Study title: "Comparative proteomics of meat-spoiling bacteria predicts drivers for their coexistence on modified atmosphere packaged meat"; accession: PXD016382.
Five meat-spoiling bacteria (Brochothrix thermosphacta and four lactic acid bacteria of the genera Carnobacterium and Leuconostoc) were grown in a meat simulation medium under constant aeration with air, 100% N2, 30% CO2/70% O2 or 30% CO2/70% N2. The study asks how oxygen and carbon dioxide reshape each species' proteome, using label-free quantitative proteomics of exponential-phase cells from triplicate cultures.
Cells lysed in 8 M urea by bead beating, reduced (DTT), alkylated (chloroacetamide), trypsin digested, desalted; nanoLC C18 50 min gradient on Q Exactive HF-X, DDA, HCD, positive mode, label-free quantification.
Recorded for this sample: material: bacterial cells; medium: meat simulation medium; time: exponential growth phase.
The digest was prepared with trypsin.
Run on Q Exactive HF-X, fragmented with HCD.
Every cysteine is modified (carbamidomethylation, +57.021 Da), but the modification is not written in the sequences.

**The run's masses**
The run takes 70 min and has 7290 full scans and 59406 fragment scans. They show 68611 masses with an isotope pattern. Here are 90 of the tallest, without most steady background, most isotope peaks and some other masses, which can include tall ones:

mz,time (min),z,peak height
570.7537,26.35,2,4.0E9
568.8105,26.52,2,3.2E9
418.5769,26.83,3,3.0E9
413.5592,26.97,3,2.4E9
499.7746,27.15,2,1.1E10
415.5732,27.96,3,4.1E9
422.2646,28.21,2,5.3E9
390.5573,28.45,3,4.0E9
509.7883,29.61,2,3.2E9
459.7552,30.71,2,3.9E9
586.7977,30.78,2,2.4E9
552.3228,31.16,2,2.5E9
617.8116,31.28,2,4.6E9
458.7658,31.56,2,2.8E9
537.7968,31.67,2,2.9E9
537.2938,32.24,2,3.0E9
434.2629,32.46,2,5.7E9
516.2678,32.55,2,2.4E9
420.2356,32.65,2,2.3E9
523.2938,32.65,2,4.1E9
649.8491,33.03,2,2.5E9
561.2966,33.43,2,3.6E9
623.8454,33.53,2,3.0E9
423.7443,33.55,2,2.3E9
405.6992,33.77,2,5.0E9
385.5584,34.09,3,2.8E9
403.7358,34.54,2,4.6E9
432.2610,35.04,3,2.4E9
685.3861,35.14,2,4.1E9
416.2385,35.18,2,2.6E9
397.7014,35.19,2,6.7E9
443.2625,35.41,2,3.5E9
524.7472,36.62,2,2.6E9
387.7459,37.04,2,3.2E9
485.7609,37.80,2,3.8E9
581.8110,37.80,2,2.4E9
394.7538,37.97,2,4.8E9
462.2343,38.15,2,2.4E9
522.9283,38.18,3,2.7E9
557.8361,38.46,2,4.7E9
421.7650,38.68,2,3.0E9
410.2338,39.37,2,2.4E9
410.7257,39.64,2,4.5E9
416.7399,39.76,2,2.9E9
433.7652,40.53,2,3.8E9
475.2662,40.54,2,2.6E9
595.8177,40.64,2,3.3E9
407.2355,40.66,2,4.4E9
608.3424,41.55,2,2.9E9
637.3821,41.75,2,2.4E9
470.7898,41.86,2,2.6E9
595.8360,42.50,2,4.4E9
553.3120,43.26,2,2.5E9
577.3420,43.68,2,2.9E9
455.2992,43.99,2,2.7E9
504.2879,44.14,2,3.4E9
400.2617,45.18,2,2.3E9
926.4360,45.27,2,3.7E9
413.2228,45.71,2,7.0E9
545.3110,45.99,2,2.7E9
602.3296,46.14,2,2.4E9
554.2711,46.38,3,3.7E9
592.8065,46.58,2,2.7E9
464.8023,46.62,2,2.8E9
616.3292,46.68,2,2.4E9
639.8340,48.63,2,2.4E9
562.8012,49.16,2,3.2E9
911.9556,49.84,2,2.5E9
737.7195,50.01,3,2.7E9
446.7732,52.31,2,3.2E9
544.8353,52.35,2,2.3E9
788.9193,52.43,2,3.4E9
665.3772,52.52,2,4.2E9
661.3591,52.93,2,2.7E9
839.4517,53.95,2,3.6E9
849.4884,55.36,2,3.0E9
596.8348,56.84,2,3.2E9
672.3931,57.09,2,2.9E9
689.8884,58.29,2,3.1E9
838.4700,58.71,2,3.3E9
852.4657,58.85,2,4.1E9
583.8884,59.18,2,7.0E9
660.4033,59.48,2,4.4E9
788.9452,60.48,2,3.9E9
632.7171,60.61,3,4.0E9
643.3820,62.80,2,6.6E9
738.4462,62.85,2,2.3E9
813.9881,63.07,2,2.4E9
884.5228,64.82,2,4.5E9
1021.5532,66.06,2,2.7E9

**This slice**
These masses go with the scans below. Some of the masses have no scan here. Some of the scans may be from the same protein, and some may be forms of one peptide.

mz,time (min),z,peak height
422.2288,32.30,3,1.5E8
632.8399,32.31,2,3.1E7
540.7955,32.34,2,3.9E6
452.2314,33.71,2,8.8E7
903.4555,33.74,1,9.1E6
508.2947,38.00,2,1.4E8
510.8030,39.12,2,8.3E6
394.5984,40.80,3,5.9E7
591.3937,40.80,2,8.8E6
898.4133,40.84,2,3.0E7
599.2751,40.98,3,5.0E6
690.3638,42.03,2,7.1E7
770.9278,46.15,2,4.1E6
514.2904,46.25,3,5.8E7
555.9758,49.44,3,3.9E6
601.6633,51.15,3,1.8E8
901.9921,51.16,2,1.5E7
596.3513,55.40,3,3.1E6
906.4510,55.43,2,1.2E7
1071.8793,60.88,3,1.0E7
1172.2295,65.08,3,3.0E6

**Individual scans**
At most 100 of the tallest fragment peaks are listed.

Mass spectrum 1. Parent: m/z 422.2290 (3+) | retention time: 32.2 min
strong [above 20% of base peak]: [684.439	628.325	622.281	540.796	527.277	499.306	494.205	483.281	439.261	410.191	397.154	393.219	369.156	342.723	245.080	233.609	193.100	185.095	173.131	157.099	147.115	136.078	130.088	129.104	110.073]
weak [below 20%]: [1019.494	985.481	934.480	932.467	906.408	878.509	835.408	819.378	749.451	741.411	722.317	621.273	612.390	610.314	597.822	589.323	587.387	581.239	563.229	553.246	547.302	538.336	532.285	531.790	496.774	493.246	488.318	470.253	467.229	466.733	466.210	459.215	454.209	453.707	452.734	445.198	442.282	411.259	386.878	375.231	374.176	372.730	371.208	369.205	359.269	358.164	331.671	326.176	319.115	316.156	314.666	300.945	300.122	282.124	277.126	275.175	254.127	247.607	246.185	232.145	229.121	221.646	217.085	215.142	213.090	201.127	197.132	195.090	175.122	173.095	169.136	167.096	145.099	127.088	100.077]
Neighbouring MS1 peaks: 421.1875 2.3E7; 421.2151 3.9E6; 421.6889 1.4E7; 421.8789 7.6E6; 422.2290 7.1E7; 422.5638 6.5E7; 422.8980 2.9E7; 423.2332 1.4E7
Candidates:
#1 SPDSGHPVELVK 99%
Protein: Methionine--tRNA ligase (metS, A0A1D2KGM5)
Peak assignments: 393.219 y(11)+++; 684.439 y(6); 147.115 y(1); 157.099 a(2); 342.723 y(6)++; 540.796 y(10)++; 130.088 y(1)-NH3; 129.104 y(1)-H2O; 110.073 H immonium; 185.095 b(2); 483.281 y(9)++; 397.154 DSGH internal; 439.261 PVEL internal; 494.205 PDSGH internal; 589.323 y(11)++; 326.176 PVE internal; 488.318 y(4); 587.387 y(5); 246.185 y(2); 282.124 SGH internal; 359.269 y(3); 300.122 b(3); 532.285 y(10)-NH3++; 454.209 b(9)++ M+1; 563.229 b(6)-H2O; 453.707 b(9)++; 553.246 a(6); 531.790 y(10)-H2O++; 581.239 b(6); 906.408 b(9); 1019.494 b(10)
Looks chimeric with: ATTNEHLGPIGR [z=3] - 173.095 b(2); 175.122 y(1); 232.145 y(2); 442.282 y(4); 499.306 y(5); 612.390 y(6); 749.451 y(7)

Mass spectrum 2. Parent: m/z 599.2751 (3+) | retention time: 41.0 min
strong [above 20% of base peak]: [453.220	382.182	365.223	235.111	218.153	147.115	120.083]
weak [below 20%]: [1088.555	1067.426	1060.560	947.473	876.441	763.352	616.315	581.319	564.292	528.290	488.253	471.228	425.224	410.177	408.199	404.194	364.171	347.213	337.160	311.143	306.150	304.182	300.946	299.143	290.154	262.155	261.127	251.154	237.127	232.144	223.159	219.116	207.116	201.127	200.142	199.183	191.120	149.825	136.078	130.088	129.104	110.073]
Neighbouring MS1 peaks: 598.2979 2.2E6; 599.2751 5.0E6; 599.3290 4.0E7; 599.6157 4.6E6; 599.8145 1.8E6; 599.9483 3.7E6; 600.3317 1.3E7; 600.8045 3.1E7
Candidates:
#1 YYDEHPDFIQPESR 90%
Protein: Methionine--tRNA ligase (metS, A0A1D2KGM5)
Peak assignments: 120.083 F immonium; 136.078 Y immonium; 488.253 y(4); 110.073 H immonium; 299.143 a(2); 1088.555 y(9); 262.155 y(2); 616.315 y(5); 471.228 y(4)-NH3; 1067.426 b(8)

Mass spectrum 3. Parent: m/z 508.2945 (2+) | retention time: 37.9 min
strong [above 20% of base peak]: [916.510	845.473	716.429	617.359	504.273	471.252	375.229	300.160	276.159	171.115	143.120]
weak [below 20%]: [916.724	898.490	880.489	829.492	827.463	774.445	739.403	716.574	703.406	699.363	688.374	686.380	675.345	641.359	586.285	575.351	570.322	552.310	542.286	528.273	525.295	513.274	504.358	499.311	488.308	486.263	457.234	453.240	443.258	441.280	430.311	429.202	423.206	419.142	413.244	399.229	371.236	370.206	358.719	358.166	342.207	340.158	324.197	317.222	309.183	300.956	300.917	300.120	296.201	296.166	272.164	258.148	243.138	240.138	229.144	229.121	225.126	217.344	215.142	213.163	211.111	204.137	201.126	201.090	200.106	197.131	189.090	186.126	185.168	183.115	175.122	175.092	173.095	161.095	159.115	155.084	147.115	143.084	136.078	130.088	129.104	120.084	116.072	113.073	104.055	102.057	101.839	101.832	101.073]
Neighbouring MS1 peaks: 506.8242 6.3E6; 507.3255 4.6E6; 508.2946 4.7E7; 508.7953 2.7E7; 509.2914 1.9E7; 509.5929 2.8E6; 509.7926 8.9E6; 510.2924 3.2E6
Candidates:
#1 VAEVIEVEK 99%
Protein: Methionine--tRNA ligase (metS, A0A1D2KGM5)
Peak assignments: 143.120 a(2); 171.115 b(2); 845.473 y(7); 916.510 y(8); 617.359 y(5); 716.429 y(6); 300.160 b(3); 375.229 y(3); 504.273 y(4); 471.252 EVIE internal; 276.159 y(2); 342.207 EVI internal; 201.090 AE internal; 229.121 EV internal; 147.115 y(1); 243.138 IE internal; 258.148 y(2)-H2O; 129.104 y(1)-H2O; 215.142 IE-CO internal; 201.126 EV-CO internal; 827.463 y(7)-H2O; 486.263 y(4)-H2O; 173.095 AE-CO internal; 102.057 E immonium; 324.197 EVI-H2O internal; 130.088 y(1)-NH3; 185.168 VI-CO internal; 309.183 y(5)++; 358.166 EVE internal; 641.359 b(6); 399.229 b(4); 213.163 VI internal; 272.164 a(3); 413.244 AEVI internal; 211.111 EV-H2O internal; 371.236 a(4); 441.280 VIEV internal; 340.158 EVE-H2O internal; 225.126 IE-H2O internal; 358.719 y(6)++

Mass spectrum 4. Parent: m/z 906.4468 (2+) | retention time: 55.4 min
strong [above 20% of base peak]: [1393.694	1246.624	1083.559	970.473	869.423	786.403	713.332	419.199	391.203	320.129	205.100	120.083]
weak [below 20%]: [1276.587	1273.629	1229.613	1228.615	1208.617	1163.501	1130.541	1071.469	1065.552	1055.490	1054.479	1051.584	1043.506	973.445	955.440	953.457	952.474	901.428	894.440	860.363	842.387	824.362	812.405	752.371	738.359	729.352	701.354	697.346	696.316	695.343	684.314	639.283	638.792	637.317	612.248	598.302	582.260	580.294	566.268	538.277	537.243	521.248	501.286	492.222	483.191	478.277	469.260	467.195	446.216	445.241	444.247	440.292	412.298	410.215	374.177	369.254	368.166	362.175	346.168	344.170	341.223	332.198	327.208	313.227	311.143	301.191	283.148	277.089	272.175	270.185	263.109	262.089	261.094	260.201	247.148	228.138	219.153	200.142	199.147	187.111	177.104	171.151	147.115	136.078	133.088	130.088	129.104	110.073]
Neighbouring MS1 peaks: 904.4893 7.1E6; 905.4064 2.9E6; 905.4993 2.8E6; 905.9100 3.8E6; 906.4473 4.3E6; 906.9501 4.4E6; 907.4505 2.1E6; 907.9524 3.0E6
Candidates:
#1 GFDVFYLTGVDEHGQK 99%
Protein: Methionine--tRNA ligase (metS, A0A1D2KGM5)
Peak assignments: 320.129 b(3); 970.473 y(9); 869.423 y(8); 1083.559 y(10); 1246.624 y(11); 419.199 b(4); 1393.694 y(12); 391.203 a(4); 120.083 F immonium; 713.332 y(6); 205.100 b(2); 469.260 y(4); 598.302 y(5); 136.078 Y immonium; 177.104 a(2); 566.268 b(5); 538.277 a(5); 311.143 FY internal; 332.198 y(3); 362.175 FDV internal; 147.115 y(1); 283.148 FY-CO internal; 812.405 y(7); 247.148 VF internal; 129.104 y(1)-H2O; 697.346 y(12)++; 410.215 VFY internal; 219.153 VF-CO internal; 130.088 y(1)-NH3; 1065.552 y(10)-H2O; 110.073 H immonium; 1228.615 y(11)-H2O; 580.294 y(5)-H2O

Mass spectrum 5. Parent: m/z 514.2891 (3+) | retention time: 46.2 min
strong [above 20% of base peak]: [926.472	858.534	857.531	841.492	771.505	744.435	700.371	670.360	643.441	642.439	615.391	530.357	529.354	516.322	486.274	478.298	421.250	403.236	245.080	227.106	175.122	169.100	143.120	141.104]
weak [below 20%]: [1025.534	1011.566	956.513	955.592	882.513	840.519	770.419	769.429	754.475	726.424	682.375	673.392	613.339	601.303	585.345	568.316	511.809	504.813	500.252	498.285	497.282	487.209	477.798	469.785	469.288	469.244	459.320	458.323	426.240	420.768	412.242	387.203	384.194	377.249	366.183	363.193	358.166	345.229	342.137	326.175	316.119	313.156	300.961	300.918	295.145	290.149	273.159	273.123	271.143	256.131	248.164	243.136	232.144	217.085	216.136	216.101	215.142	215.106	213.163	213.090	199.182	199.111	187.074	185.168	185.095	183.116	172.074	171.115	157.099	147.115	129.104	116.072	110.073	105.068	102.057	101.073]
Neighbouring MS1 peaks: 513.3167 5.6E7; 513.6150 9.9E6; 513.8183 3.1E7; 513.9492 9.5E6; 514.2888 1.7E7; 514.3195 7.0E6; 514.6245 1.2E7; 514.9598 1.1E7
Candidates:
#1 SKGNVVDPEVLIDR 99%
Protein: Methionine--tRNA ligase (metS, A0A1D2KGM5)
Peak assignments: 516.322 y(4); 615.391 y(5); 403.236 y(3); 700.371 b(7); 175.122 y(1); 841.492 y(7); 486.274 b(5); 421.250 y(7)++; 926.472 b(9); 744.435 y(6); 585.345 b(6); 199.111 b(2)-NH3; 290.149 y(2); 956.513 y(8); 726.424 y(6)-H2O; 271.143 GNV internal; 102.057 E immonium; 326.175 PEV internal; 273.123 y(2)-NH3; 412.242 y(7)-H2O++; 1025.534 b(10); 256.131 b(3)-NH3; 387.203 b(4); 342.137 DPE internal; 216.136 b(2); 469.244 b(5)-NH3; 273.159 b(3); 568.316 b(6)-NH3
Looks chimeric with: VADEIEIVGIHDTK [z=3] - 147.115 y(1); 171.115 b(2); 248.164 y(2); 363.193 y(3); 500.252 y(4); 613.339 y(5); 670.360 y(6); 769.429 y(7); 882.513 y(8); 1011.566 y(9)

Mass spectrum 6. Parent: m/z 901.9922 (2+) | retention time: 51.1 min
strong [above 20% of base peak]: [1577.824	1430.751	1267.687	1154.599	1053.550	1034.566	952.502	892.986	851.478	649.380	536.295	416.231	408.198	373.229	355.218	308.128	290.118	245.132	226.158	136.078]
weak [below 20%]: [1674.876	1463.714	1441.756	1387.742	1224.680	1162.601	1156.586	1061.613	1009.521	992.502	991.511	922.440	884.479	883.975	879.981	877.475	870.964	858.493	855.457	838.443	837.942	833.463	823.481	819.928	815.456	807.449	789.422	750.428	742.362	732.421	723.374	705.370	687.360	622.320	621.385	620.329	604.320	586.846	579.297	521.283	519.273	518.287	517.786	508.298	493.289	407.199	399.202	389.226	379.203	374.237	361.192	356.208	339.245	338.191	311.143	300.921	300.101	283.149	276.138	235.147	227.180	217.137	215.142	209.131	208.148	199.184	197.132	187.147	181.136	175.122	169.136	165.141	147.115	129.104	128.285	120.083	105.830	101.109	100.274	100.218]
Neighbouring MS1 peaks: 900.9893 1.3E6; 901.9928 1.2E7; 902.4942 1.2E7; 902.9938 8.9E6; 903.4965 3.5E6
Candidates:
#1 KPFYLTTPIYYPSGR 99%
Protein: Methionine--tRNA ligase (metS, A0A1D2KGM5)
Peak assignments: 952.502 y(8); 892.986 parent-H2O++; 1154.599 y(10); 1053.550 y(9); 226.158 b(2); 1267.687 y(11); 408.198 PFY internal; 355.218 b(3)-H2O; 1430.751 y(12); 649.380 b(5); 416.231 y(4); 851.478 b(7); 536.295 b(4); 1577.824 y(13); 136.078 Y immonium; 245.132 PF internal; 373.229 b(3); 579.297 y(5); 1674.876 y(14); 750.428 b(6); 518.287 b(4)-H2O; 742.362 y(6); 521.283 PFYL internal; 838.443 y(14)++ M+1; 217.137 PF-CO internal; 399.202 y(4)-NH3; 833.463 b(7)-H2O; 209.131 b(2)-NH3; 1387.742 b(11); 837.942 y(14)++; 175.122 y(1); 311.143 FY internal; 621.385 a(5); 120.083 F immonium; 208.148 b(2)-H2O; 215.142 LT internal; 732.421 b(6)-H2O; 519.273 b(4)-NH3; 1224.680 b(10); 101.109 a(1); 283.149 FY-CO internal; 1061.613 b(9); 197.132 LT-H2O internal; 508.298 a(4); 789.422 y(13)++; 187.147 LT-CO internal; 823.481 a(7)

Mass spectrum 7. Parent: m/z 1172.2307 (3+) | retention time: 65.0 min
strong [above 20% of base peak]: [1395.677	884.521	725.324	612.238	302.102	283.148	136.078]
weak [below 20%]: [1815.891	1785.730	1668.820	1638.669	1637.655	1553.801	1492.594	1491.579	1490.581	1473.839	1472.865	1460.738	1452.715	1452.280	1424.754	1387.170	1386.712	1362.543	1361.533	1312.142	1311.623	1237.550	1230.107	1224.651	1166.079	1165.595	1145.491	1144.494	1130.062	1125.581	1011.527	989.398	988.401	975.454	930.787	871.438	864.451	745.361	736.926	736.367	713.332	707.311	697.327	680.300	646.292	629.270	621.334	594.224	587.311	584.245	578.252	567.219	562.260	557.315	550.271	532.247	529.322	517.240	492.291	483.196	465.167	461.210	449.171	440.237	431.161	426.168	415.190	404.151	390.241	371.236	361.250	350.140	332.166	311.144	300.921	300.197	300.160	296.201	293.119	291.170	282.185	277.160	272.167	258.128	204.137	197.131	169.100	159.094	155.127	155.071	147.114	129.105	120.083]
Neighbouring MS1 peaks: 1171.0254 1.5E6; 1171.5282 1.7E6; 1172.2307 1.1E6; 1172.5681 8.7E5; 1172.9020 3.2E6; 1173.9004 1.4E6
Candidates:
#1 YFDGEIPAYEANVTEFDESLVNFKDEMTIK 99%
Protein: Methionine--tRNA ligase (metS, A0A1D2KGM5)
Peak assignments: 1395.677 y(24)++; 612.238 b(5); 283.148 a(2); 302.102 DGE internal; 136.078 Y immonium; 725.324 b(6); 697.327 a(6); 426.168 b(3); 1387.170 y(24)-NH3++; 1125.581 y(9); 584.245 a(5); 415.190 DGEI internal; 449.171 FDGE internal; 646.292 PAYEAN internal; 311.144 b(2); 282.185 IPA internal; 621.334 y(5); 120.083 F immonium; 1230.107 y(21)++; 461.210 PAYE internal; 532.247 PAYEA internal; 594.224 b(5)-H2O; 1311.623 y(22)++; 147.114 y(1); 300.160 GEI internal; 1165.595 y(20)++; 736.367 y(6); 1224.651 y(10); 707.311 b(6)-H2O; 361.250 y(3); 1424.754 y(12); 864.451 y(7); 1553.801 y(13); 1668.820 y(14); 1815.891 y(15); 1130.062 y(19)++; 129.105 y(1)-H2O; 332.166 PAY internal; 492.291 y(4); 1011.527 y(8); 483.196 b(4)
Looks chimeric with: VSIAWFFEGCGVCDYCVSGK [z=2] - 204.137 y(2); 291.170 y(3); 300.197 b(3); 371.236 b(4); 390.241 y(4); 550.271 y(5); 557.315 b(5); 713.332 y(6); 988.401 y(8); 1144.494 y(10); 1490.581 y(13); 1637.655 y(14)

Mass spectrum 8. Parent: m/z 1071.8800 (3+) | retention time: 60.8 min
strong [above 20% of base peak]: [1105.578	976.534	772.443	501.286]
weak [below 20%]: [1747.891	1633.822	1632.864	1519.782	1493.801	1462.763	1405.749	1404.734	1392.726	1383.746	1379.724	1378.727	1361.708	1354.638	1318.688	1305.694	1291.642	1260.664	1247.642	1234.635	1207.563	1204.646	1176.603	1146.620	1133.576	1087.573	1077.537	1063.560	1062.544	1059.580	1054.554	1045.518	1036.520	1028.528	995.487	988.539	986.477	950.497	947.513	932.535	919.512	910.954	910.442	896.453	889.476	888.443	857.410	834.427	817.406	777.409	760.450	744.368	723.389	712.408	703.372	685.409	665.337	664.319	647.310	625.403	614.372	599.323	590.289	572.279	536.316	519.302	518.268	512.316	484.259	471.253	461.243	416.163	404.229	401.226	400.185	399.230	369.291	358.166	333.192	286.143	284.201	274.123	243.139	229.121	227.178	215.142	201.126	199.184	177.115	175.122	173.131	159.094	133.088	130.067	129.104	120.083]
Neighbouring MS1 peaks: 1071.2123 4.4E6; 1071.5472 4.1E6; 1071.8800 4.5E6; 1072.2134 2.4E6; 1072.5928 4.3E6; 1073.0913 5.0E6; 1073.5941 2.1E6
Candidates:
#1 KMFEQLGLDATGLNDWSTVEGFSAIPAGTR isolated at M+2 98%
Protein: Methionine--tRNA ligase (metS, A0A1D2KGM5)
Peak assignments: 501.286 y(5); 1105.578 y(11); 976.534 y(10); 772.443 y(8); 614.372 y(6); 685.409 y(7); 159.094 W immonium; 919.512 y(9); 777.409 b(6); 284.201 LGL internal; 1392.726 y(14); 1204.646 y(12); 1305.694 y(13); 947.513 b(8); 1234.635 b(11); 1062.544 b(9); 175.122 y(1); 399.230 LGLD internal; 1133.576 b(10); 817.406 b(15)++; 286.143 GLD internal; 1291.642 b(12); 333.192 y(3); 1405.749 b(13) M+1; 484.259 y(5)-NH3; 664.319 b(5); 1404.734 b(13); 910.442 b(16)++; 1633.822 b(15); 1045.518 b(9)-NH3; 404.229 y(4); 229.121 LD internal; 400.185 GLND internal; 201.126 TV internal; 120.083 F immonium; 995.487 b(18)-H2O++; 1087.573 y(11)-H2O; 834.427 b(7); 274.123 WS internal; 518.268 FEQL internal; 416.163 NDW internal; 173.131 TV-CO internal

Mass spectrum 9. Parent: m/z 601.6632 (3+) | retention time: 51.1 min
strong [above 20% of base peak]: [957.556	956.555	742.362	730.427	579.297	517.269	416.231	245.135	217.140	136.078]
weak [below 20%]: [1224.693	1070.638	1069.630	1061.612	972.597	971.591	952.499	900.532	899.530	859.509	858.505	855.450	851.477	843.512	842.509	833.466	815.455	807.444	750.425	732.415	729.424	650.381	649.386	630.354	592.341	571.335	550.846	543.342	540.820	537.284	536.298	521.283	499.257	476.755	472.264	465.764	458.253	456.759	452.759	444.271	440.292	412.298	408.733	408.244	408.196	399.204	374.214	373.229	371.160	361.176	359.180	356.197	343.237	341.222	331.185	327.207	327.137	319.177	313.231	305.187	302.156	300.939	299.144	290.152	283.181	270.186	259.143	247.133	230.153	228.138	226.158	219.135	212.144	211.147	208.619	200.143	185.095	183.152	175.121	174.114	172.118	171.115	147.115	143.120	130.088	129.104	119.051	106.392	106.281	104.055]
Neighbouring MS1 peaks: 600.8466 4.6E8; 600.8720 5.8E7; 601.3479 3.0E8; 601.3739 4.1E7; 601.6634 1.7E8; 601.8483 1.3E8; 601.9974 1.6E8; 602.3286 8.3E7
The same neutral mass as scan 6, in a different charge state and at about the same time. Shared peaks include scan 6's b(7), b(9), b(10), y(1), y(4), y(5), y(6) and y(8).
Candidates:
#1 KPFYLTTPIYYPSGR 99%
Protein: Methionine--tRNA ligase (metS, A0A1D2KGM5)
Peak assignments: 416.231 y(4); 742.362 y(6); 136.078 Y immonium; 579.297 y(5); 851.477 b(7); 833.466 b(7)-H2O; 952.499 y(8); 208.619 y(4)++; 1061.612 b(9); 855.450 y(7); 476.755 y(8)++; 732.415 b(6)-H2O; 399.204 y(4)-NH3; 319.177 y(3); 750.425 b(6); 374.214 PIY internal; 408.196 PFY internal; 1224.693 b(10); 649.386 b(5); 465.764 b(8)-H2O++; 536.298 b(4); 175.121 y(1); 226.158 b(2); 521.283 PFYL internal; 290.152 y(5)++; 373.229 b(3)
Looks chimeric with: MIGGIVLPDSAK [z=2] - 147.115 y(1); 245.135 b(2); 302.156 b(3); 305.187 y(3); 359.180 b(4); 472.264 b(5); 517.269 y(5); 571.335 b(6); 630.354 y(6); 729.424 y(7); 842.509 y(8); 899.530 y(9); 956.555 y(10)

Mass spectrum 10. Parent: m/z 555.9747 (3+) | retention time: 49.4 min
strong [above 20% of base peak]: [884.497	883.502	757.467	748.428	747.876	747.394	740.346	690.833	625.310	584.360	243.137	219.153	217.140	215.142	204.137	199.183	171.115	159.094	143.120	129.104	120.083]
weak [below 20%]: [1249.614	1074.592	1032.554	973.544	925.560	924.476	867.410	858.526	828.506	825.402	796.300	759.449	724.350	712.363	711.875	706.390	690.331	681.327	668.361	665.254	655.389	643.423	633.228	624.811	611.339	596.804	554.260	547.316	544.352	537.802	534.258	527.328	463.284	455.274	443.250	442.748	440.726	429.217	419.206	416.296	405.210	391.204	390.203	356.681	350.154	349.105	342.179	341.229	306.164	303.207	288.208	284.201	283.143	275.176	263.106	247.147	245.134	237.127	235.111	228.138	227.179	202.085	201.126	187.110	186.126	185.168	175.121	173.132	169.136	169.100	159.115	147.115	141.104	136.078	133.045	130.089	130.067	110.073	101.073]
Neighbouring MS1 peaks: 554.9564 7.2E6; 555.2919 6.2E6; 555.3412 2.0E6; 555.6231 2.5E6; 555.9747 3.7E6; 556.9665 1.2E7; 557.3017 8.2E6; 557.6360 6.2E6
Candidates:
#1 FDKYWPANVQIVGK isolated at M+1 99%
Protein: Methionine--tRNA ligase (metS, A0A1D2KGM5)
Peak assignments: 120.083 F immonium; 625.310 b(10)++; 159.094 W immonium; 129.104 y(1)-H2O; 757.467 y(7); 204.137 y(2); 740.346 b(5); 303.207 y(3); 136.078 Y immonium; 544.352 y(5); 416.296 y(4); 186.126 y(2)-H2O; 187.110 y(2)-NH3; 643.423 y(6); 527.328 y(5)-NH3; 828.506 y(8); 147.115 y(1); 419.206 b(6)++; 463.284 y(9)++; 283.143 PAN internal; 101.073 Q immonium; 1249.614 b(10); 391.204 b(3); 235.111 a(2); 925.560 y(9); 130.089 y(1)-NH3; 263.106 b(2); 342.179 NVQ internal

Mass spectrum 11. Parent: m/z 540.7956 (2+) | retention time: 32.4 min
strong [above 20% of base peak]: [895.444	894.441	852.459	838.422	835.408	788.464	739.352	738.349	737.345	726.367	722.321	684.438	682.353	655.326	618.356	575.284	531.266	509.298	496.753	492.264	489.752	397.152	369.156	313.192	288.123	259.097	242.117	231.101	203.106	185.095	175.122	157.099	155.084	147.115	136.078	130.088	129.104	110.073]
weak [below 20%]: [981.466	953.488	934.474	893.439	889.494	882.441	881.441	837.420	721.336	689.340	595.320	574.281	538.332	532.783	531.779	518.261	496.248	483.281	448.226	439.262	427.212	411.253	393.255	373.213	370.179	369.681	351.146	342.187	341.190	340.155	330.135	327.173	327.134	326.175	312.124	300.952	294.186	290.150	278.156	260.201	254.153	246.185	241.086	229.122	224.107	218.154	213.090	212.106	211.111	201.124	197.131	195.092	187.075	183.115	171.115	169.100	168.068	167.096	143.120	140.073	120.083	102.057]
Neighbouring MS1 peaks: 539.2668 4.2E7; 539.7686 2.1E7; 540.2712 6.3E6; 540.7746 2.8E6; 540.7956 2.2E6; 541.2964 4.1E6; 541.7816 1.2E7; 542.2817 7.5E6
Against scan 1, this peptide measures about 184.09 Da lighter. The peaks in common include that scan's y(1), y(2), y(6) and y(9)++. Shifted by that mass: scan 1's b(6) to 397.152 (b(4) here), b(9) to 722.321 (b(7) here), b(10) to 835.408 (b(8) here).
Candidates:
#1 DSGHPVELVK 99%
Protein: Methionine--tRNA ligase (metS, A0A1D2KGM5)
Peak assignments: 129.104 y(1)-H2O; 684.438 y(6); 147.115 y(1); 130.088 y(1)-NH3; 110.073 H immonium; 369.156 a(4); 397.152 b(4); 835.408 b(8); 722.321 b(7); 102.057 E immonium; 411.253 y(7)++; 934.474 b(9); 246.185 y(2); 483.281 y(9)++

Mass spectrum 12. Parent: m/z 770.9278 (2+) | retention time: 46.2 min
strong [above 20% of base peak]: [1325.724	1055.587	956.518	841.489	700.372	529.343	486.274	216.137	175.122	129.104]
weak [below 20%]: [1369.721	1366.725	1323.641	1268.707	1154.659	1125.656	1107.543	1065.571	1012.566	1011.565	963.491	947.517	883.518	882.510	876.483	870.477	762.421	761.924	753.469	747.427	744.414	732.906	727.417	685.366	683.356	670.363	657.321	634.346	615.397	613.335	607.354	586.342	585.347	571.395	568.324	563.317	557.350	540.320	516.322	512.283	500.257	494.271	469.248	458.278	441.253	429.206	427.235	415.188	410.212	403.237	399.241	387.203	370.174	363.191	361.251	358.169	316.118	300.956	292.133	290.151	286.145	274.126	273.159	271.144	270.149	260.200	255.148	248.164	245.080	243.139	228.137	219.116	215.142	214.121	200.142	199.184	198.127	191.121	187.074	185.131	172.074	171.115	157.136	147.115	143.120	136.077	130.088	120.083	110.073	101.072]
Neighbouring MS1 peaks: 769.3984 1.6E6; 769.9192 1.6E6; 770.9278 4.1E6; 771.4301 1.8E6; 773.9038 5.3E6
Same neutral mass as scan 5, in a different charge state and at about the same time. Shared peaks include that scan's b(7), y(1), y(2), y(3), y(4), y(5), y(7) and y(8).
Candidates:
#1 SKGNVVDPEVLIDR 90%
Protein: Methionine--tRNA ligase (metS, A0A1D2KGM5)
Peak assignments: 841.489 y(7); 1055.587 y(9); 956.518 y(8); 1325.724 y(12); 700.372 b(7); 216.137 b(2); 175.122 y(1); 486.274 b(5); 585.347 b(6); 469.248 b(5)-NH3; 458.278 a(5); 370.174 b(4)-NH3; 1154.659 y(10); 387.203 b(4); 271.144 GNV internal; 762.421 parent-NH3++; 1268.707 y(11); 516.322 y(4); 761.924 parent-H2O++; 198.127 b(2)-H2O; 290.151 y(2); 727.417 y(13)++; 615.397 y(5); 273.159 b(3); 255.148 b(3)-H2O; 557.350 a(6); 403.237 y(3); 214.121 NV internal; 172.074 GN internal; 399.241 KGNV internal

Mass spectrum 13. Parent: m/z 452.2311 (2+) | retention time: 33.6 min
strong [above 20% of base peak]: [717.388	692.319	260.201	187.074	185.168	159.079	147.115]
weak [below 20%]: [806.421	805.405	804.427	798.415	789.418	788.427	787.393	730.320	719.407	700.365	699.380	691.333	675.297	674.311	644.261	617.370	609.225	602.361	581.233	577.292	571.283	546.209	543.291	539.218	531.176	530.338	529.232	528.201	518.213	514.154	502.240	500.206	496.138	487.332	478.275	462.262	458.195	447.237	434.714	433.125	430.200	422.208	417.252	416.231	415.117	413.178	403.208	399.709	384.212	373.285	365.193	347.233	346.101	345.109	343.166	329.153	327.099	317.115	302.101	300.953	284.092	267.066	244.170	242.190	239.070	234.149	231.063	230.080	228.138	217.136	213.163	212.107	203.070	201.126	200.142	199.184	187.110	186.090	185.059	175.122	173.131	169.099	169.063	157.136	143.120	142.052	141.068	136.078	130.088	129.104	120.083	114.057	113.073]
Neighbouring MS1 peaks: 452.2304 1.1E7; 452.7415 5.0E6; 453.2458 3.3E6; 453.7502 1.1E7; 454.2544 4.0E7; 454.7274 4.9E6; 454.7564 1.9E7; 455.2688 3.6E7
Candidates:
#1 DADDNIIK 99%
Protein: Methionine--tRNA ligase (metS, A0A1D2KGM5)
Peak assignments: 159.079 a(2); 717.388 y(6); 187.074 b(2); 147.115 y(1); 260.201 y(2); 345.109 DDN internal; 458.195 DDNI internal; 602.361 y(5); 130.088 y(1)-NH3; 129.104 y(1)-H2O; 487.332 y(4); 343.166 DNI internal; 230.080 DN internal; 231.063 DD internal; 373.285 y(3); 788.427 y(7); 302.101 b(3); 531.176 b(5); 228.138 NI internal; 169.063 b(2)-H2O; 242.190 y(2)-H2O; 699.380 y(6)-H2O; 200.142 NI-CO internal; 644.261 b(6); 700.365 y(6)-NH3; 244.170 y(4)++; 514.154 b(5)-NH3; 203.070 DD-CO internal; 284.092 b(3)-H2O

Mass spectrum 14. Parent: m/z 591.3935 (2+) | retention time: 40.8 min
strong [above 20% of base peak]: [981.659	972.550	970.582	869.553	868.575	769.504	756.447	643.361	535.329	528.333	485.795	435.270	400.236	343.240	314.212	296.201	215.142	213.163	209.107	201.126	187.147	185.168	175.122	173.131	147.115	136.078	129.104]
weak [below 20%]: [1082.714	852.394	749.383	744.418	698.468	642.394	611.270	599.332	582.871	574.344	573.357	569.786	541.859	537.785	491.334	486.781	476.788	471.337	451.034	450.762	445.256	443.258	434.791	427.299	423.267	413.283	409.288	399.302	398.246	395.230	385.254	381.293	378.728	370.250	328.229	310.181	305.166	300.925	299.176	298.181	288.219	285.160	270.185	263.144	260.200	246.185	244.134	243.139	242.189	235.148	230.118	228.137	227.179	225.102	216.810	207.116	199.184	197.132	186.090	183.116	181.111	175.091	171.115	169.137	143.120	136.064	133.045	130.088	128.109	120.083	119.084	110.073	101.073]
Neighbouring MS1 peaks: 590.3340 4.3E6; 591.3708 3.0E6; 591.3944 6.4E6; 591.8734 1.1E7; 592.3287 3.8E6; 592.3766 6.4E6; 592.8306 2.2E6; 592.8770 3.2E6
Candidates:
#1 VTIVANLKPVK 99%
Protein: Methionine--tRNA ligase (metS, A0A1D2KGM5)
Peak assignments: 296.201 b(3)-H2O; 314.212 b(3); 769.504 y(7); 868.575 y(8); 129.104 y(1)-H2O; 201.126 b(2); 147.115 y(1); 343.240 y(3); 173.131 a(2); 981.659 y(9); 491.334 y(9)++; 130.088 y(1)-NH3; 698.468 y(6); 434.791 y(8)++; 183.116 b(2)-H2O; 541.859 y(10)++; 398.246 IVAN internal; 471.337 y(4); 285.160 VAN internal; 385.254 y(7)++; 1082.714 y(10); 413.283 b(4); 299.176 ANL internal; 246.185 y(2)
Looks chimeric with: LVTLLDKPAGR [z=2] - 175.122 y(1); 213.163 b(2); 400.236 y(4); 427.299 b(4); 528.333 y(5); 643.361 y(6); 756.447 y(7); 970.582 y(9)

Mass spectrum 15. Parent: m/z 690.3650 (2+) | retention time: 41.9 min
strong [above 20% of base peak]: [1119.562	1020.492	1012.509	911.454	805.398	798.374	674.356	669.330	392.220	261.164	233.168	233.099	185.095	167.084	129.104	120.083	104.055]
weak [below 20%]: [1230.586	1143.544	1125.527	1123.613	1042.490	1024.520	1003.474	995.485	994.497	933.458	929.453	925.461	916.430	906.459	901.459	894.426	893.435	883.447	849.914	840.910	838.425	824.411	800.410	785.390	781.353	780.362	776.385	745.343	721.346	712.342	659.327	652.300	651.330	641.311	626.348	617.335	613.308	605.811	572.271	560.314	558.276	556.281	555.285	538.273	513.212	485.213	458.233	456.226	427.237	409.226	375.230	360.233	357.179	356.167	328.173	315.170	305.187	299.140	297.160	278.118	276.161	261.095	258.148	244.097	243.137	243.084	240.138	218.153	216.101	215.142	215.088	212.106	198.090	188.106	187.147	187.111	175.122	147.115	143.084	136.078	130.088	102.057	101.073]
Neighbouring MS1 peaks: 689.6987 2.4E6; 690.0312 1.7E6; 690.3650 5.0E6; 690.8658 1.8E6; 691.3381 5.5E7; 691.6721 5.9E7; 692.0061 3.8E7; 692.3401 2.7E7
Candidates:
#1 FIVSQMGGGQVEK 99%
Protein: Methionine--tRNA ligase (metS, A0A1D2KGM5)
Peak assignments: 233.168 a(2); 261.164 b(2); 129.104 y(1)-H2O; 1020.492 y(10); 674.356 y(7); 1119.562 y(11); 104.055 M immonium; 805.398 y(8); 120.083 F immonium; 147.115 y(1); 360.233 b(3); 102.057 E immonium; 258.148 y(2)-H2O; 933.458 y(9); 916.430 y(9)-NH3; 617.335 y(6); 130.088 y(1)-NH3; 315.170 VSQ internal; 458.233 y(9)-H2O++; 276.161 y(2); 101.073 Q immonium; 560.314 y(5); 375.230 y(3); 297.160 VSQ-H2O internal; 357.179 QVE internal; 1003.474 y(10)-NH3
Looks chimeric with: EMLEKPNSMTLENYSSAK [z=3] - 218.153 y(2); 261.095 b(2); 305.187 y(3); 392.220 y(4); 555.285 y(5); 669.330 y(6); 798.374 y(7); 911.454 y(8); 929.453 b(8); 1012.509 y(9); 1230.586 y(11)

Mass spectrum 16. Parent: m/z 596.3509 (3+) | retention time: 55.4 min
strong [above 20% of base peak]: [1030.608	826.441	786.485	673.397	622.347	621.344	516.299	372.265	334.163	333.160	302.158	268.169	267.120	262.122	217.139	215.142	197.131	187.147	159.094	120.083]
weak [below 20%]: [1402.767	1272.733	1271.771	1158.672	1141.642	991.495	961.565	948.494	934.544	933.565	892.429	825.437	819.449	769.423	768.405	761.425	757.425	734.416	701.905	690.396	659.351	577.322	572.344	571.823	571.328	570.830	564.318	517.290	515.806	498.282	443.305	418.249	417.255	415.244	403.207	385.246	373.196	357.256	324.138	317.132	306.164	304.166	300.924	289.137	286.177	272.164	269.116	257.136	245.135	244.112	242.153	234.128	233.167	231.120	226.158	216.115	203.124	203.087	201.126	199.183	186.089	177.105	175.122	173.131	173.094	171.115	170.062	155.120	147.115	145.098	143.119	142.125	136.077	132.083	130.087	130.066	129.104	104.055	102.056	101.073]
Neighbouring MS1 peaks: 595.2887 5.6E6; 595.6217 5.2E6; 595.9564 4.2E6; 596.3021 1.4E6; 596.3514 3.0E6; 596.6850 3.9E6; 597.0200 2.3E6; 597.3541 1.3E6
Candidates:
#1 ITAVMLQPFLTEAPKK 99%
Protein: Methionine--tRNA ligase (metS, A0A1D2KGM5)
Peak assignments: 1030.608 y(9); 120.083 F immonium; 187.147 a(2); 215.142 b(2); 197.131 b(2)-H2O; 516.299 b(5); 673.397 y(6); 268.169 b(3)-H2O; 302.158 AVM internal; 786.485 y(7); 372.265 y(3); 101.073 Q immonium; 272.164 TAV internal; 515.806 y(9)++; 373.196 MLQ internal; 443.305 y(4); 571.328 y(10)-NH3++; 104.055 M immonium; 1141.642 y(10)-NH3; 1158.672 y(10); 129.104 y(1)-H2O; 415.244 AVML internal; 403.207 TAVM internal; 572.344 y(5); 147.115 y(1); 498.282 b(5)-H2O; 659.351 PFLTEA internal; 286.177 b(3); 385.246 b(4); 1271.771 y(11); 701.905 y(12)++; 933.565 y(8); 570.830 y(10)-H2O++; 357.256 a(4); 102.056 E immonium; 130.087 y(1)-NH3; 1402.767 y(12); 757.425 b(7)

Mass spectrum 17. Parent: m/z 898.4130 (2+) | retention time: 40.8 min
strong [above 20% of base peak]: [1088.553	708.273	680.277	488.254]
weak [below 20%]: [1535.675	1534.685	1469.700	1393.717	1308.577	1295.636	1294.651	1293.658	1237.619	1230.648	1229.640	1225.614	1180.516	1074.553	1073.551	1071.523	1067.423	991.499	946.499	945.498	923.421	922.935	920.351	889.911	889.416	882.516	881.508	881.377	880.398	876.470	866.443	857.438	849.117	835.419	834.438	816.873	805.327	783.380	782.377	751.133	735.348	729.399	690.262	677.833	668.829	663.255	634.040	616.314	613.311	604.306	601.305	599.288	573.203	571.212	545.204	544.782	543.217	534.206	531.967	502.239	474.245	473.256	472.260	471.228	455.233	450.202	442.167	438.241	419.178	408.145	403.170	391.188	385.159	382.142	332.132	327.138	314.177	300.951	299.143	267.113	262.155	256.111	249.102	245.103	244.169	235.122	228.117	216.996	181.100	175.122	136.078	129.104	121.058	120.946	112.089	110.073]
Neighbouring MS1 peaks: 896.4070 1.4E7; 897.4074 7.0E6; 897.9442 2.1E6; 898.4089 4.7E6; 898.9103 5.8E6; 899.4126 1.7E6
The same neutral mass as scan 2, at another charge and at about the same time. Recurring here: that scan's b(8), y(2), y(4), y(5) and y(9).
Candidates:
#1 YYDEHPDFIQPESR 99%
Protein: Methionine--tRNA ligase (metS, A0A1D2KGM5)
Peak assignments: 1088.553 y(9); 708.273 b(5); 680.277 a(5); 488.254 y(4); 262.155 y(2); 110.073 H immonium; 876.470 y(7); 267.113 EH internal; 613.311 y(10)++; 616.314 y(5); 136.078 Y immonium; 299.143 a(2); 735.348 y(12)++; 175.122 y(1); 1308.577 b(10); 677.833 y(11)++; 604.306 y(10)-H2O++; 442.167 b(3); 889.911 parent-H2O++ M+1; 991.499 y(8); 889.416 parent-H2O++; 382.142 DEH internal; 1225.614 y(10); 729.399 y(6); 1180.516 b(9); 327.138 b(2); 571.212 b(4); 920.351 b(7); 816.873 y(13)++; 544.782 y(9)++; 249.102 EH-H2O internal; 668.829 y(11)-H2O++; 471.228 y(4)-NH3; 235.122 HP internal; 545.204 YDEH internal; 1067.423 b(8); 543.217 a(4); 1469.700 y(12); 408.145 YDE internal; 690.262 b(5)-H2O; 112.089 R-NH3 immonium; 601.305 PDFIQ internal; 1071.523 y(9)-NH3; 805.327 b(6); 599.288 y(5)-NH3

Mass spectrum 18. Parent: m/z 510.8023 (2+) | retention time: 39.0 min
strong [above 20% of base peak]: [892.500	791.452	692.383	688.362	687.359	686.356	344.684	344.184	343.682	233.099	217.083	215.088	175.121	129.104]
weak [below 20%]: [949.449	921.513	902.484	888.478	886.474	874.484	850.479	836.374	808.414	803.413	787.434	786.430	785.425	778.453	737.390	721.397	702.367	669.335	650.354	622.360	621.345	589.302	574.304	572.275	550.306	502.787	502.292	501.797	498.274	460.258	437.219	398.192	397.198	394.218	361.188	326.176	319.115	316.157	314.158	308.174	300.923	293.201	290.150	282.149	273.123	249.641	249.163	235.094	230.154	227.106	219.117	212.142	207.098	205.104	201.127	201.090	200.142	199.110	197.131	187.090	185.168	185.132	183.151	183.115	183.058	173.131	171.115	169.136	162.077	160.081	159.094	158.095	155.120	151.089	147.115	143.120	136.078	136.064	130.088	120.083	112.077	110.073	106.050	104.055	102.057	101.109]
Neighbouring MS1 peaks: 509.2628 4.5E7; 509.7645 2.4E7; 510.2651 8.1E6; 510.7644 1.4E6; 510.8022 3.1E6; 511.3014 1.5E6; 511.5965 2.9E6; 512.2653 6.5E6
Candidates:
#1 KTVAAIFDR 99%
Protein: Methionine--tRNA ligase (metS, A0A1D2KGM5)
Peak assignments: 175.121 y(1); 892.500 y(8); 791.452 y(7); 692.383 y(6); 621.345 y(5); 120.083 F immonium; 502.292 parent-NH3++; 550.306 y(4); 501.797 parent-H2O++; 230.154 b(2); 437.219 y(3); 212.142 b(2)-H2O; 874.484 y(8)-H2O; 101.109 a(1); 290.150 y(2); 273.123 y(2)-NH3; 158.095 y(1)-NH3
Looks chimeric with: MTVPEVADR [z=2] - 233.099 b(2); 361.188 y(3); 460.258 y(4); 589.302 y(5); 686.356 y(6); 785.425 y(7); 886.474 y(8)

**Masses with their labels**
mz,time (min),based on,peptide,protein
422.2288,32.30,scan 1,SPDSGHPVELVK,metS
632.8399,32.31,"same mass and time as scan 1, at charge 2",SPDSGHPVELVK,metS
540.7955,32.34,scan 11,DSGHPVELVK,metS
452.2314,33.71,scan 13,DADDNIIK,metS
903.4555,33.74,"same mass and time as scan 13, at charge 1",DADDNIIK,metS
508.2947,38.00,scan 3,VAEVIEVEK,metS
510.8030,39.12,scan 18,KTVAAIFDR,metS
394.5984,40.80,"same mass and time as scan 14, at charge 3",VTIVANLKPVK,metS
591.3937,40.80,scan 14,VTIVANLKPVK,metS
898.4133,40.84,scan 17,YYDEHPDFIQPESR,metS
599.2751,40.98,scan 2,YYDEHPDFIQPESR,metS
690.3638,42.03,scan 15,FIVSQMGGGQVEK,metS
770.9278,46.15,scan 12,SKGNVVDPEVLIDR,metS
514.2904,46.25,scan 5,SKGNVVDPEVLIDR,metS
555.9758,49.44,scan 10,FDKYWPANVQIVGK isolated at M+1,metS
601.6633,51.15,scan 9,KPFYLTTPIYYPSGR,metS
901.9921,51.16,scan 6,KPFYLTTPIYYPSGR,metS
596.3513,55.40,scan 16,ITAVMLQPFLTEAPKK,metS
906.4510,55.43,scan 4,GFDVFYLTGVDEHGQK,metS
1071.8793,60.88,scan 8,KMFEQLGLDATGLNDWSTVEGFSAIPAGTR isolated at M+2,metS
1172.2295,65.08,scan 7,YFDGEIPAYEANVTEFDESLVNFKDEMTIK,metS

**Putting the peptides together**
- Scans 1, 2, 3, 4, 5, 6, 7, 8, 9, 10, 11, 12, 13, 14, 15, 16, 17 and 18: 15 peptides of Methionine--tRNA ligase (metS, A0A1D2KGM5). These scans cover residues 6-20, 43-58, 105-113, 148-155, 158-169, 187-200, 261-274, 315-328, 381-410, 469-513, 533-545, 571-579 and 619-629 of its 664 residues.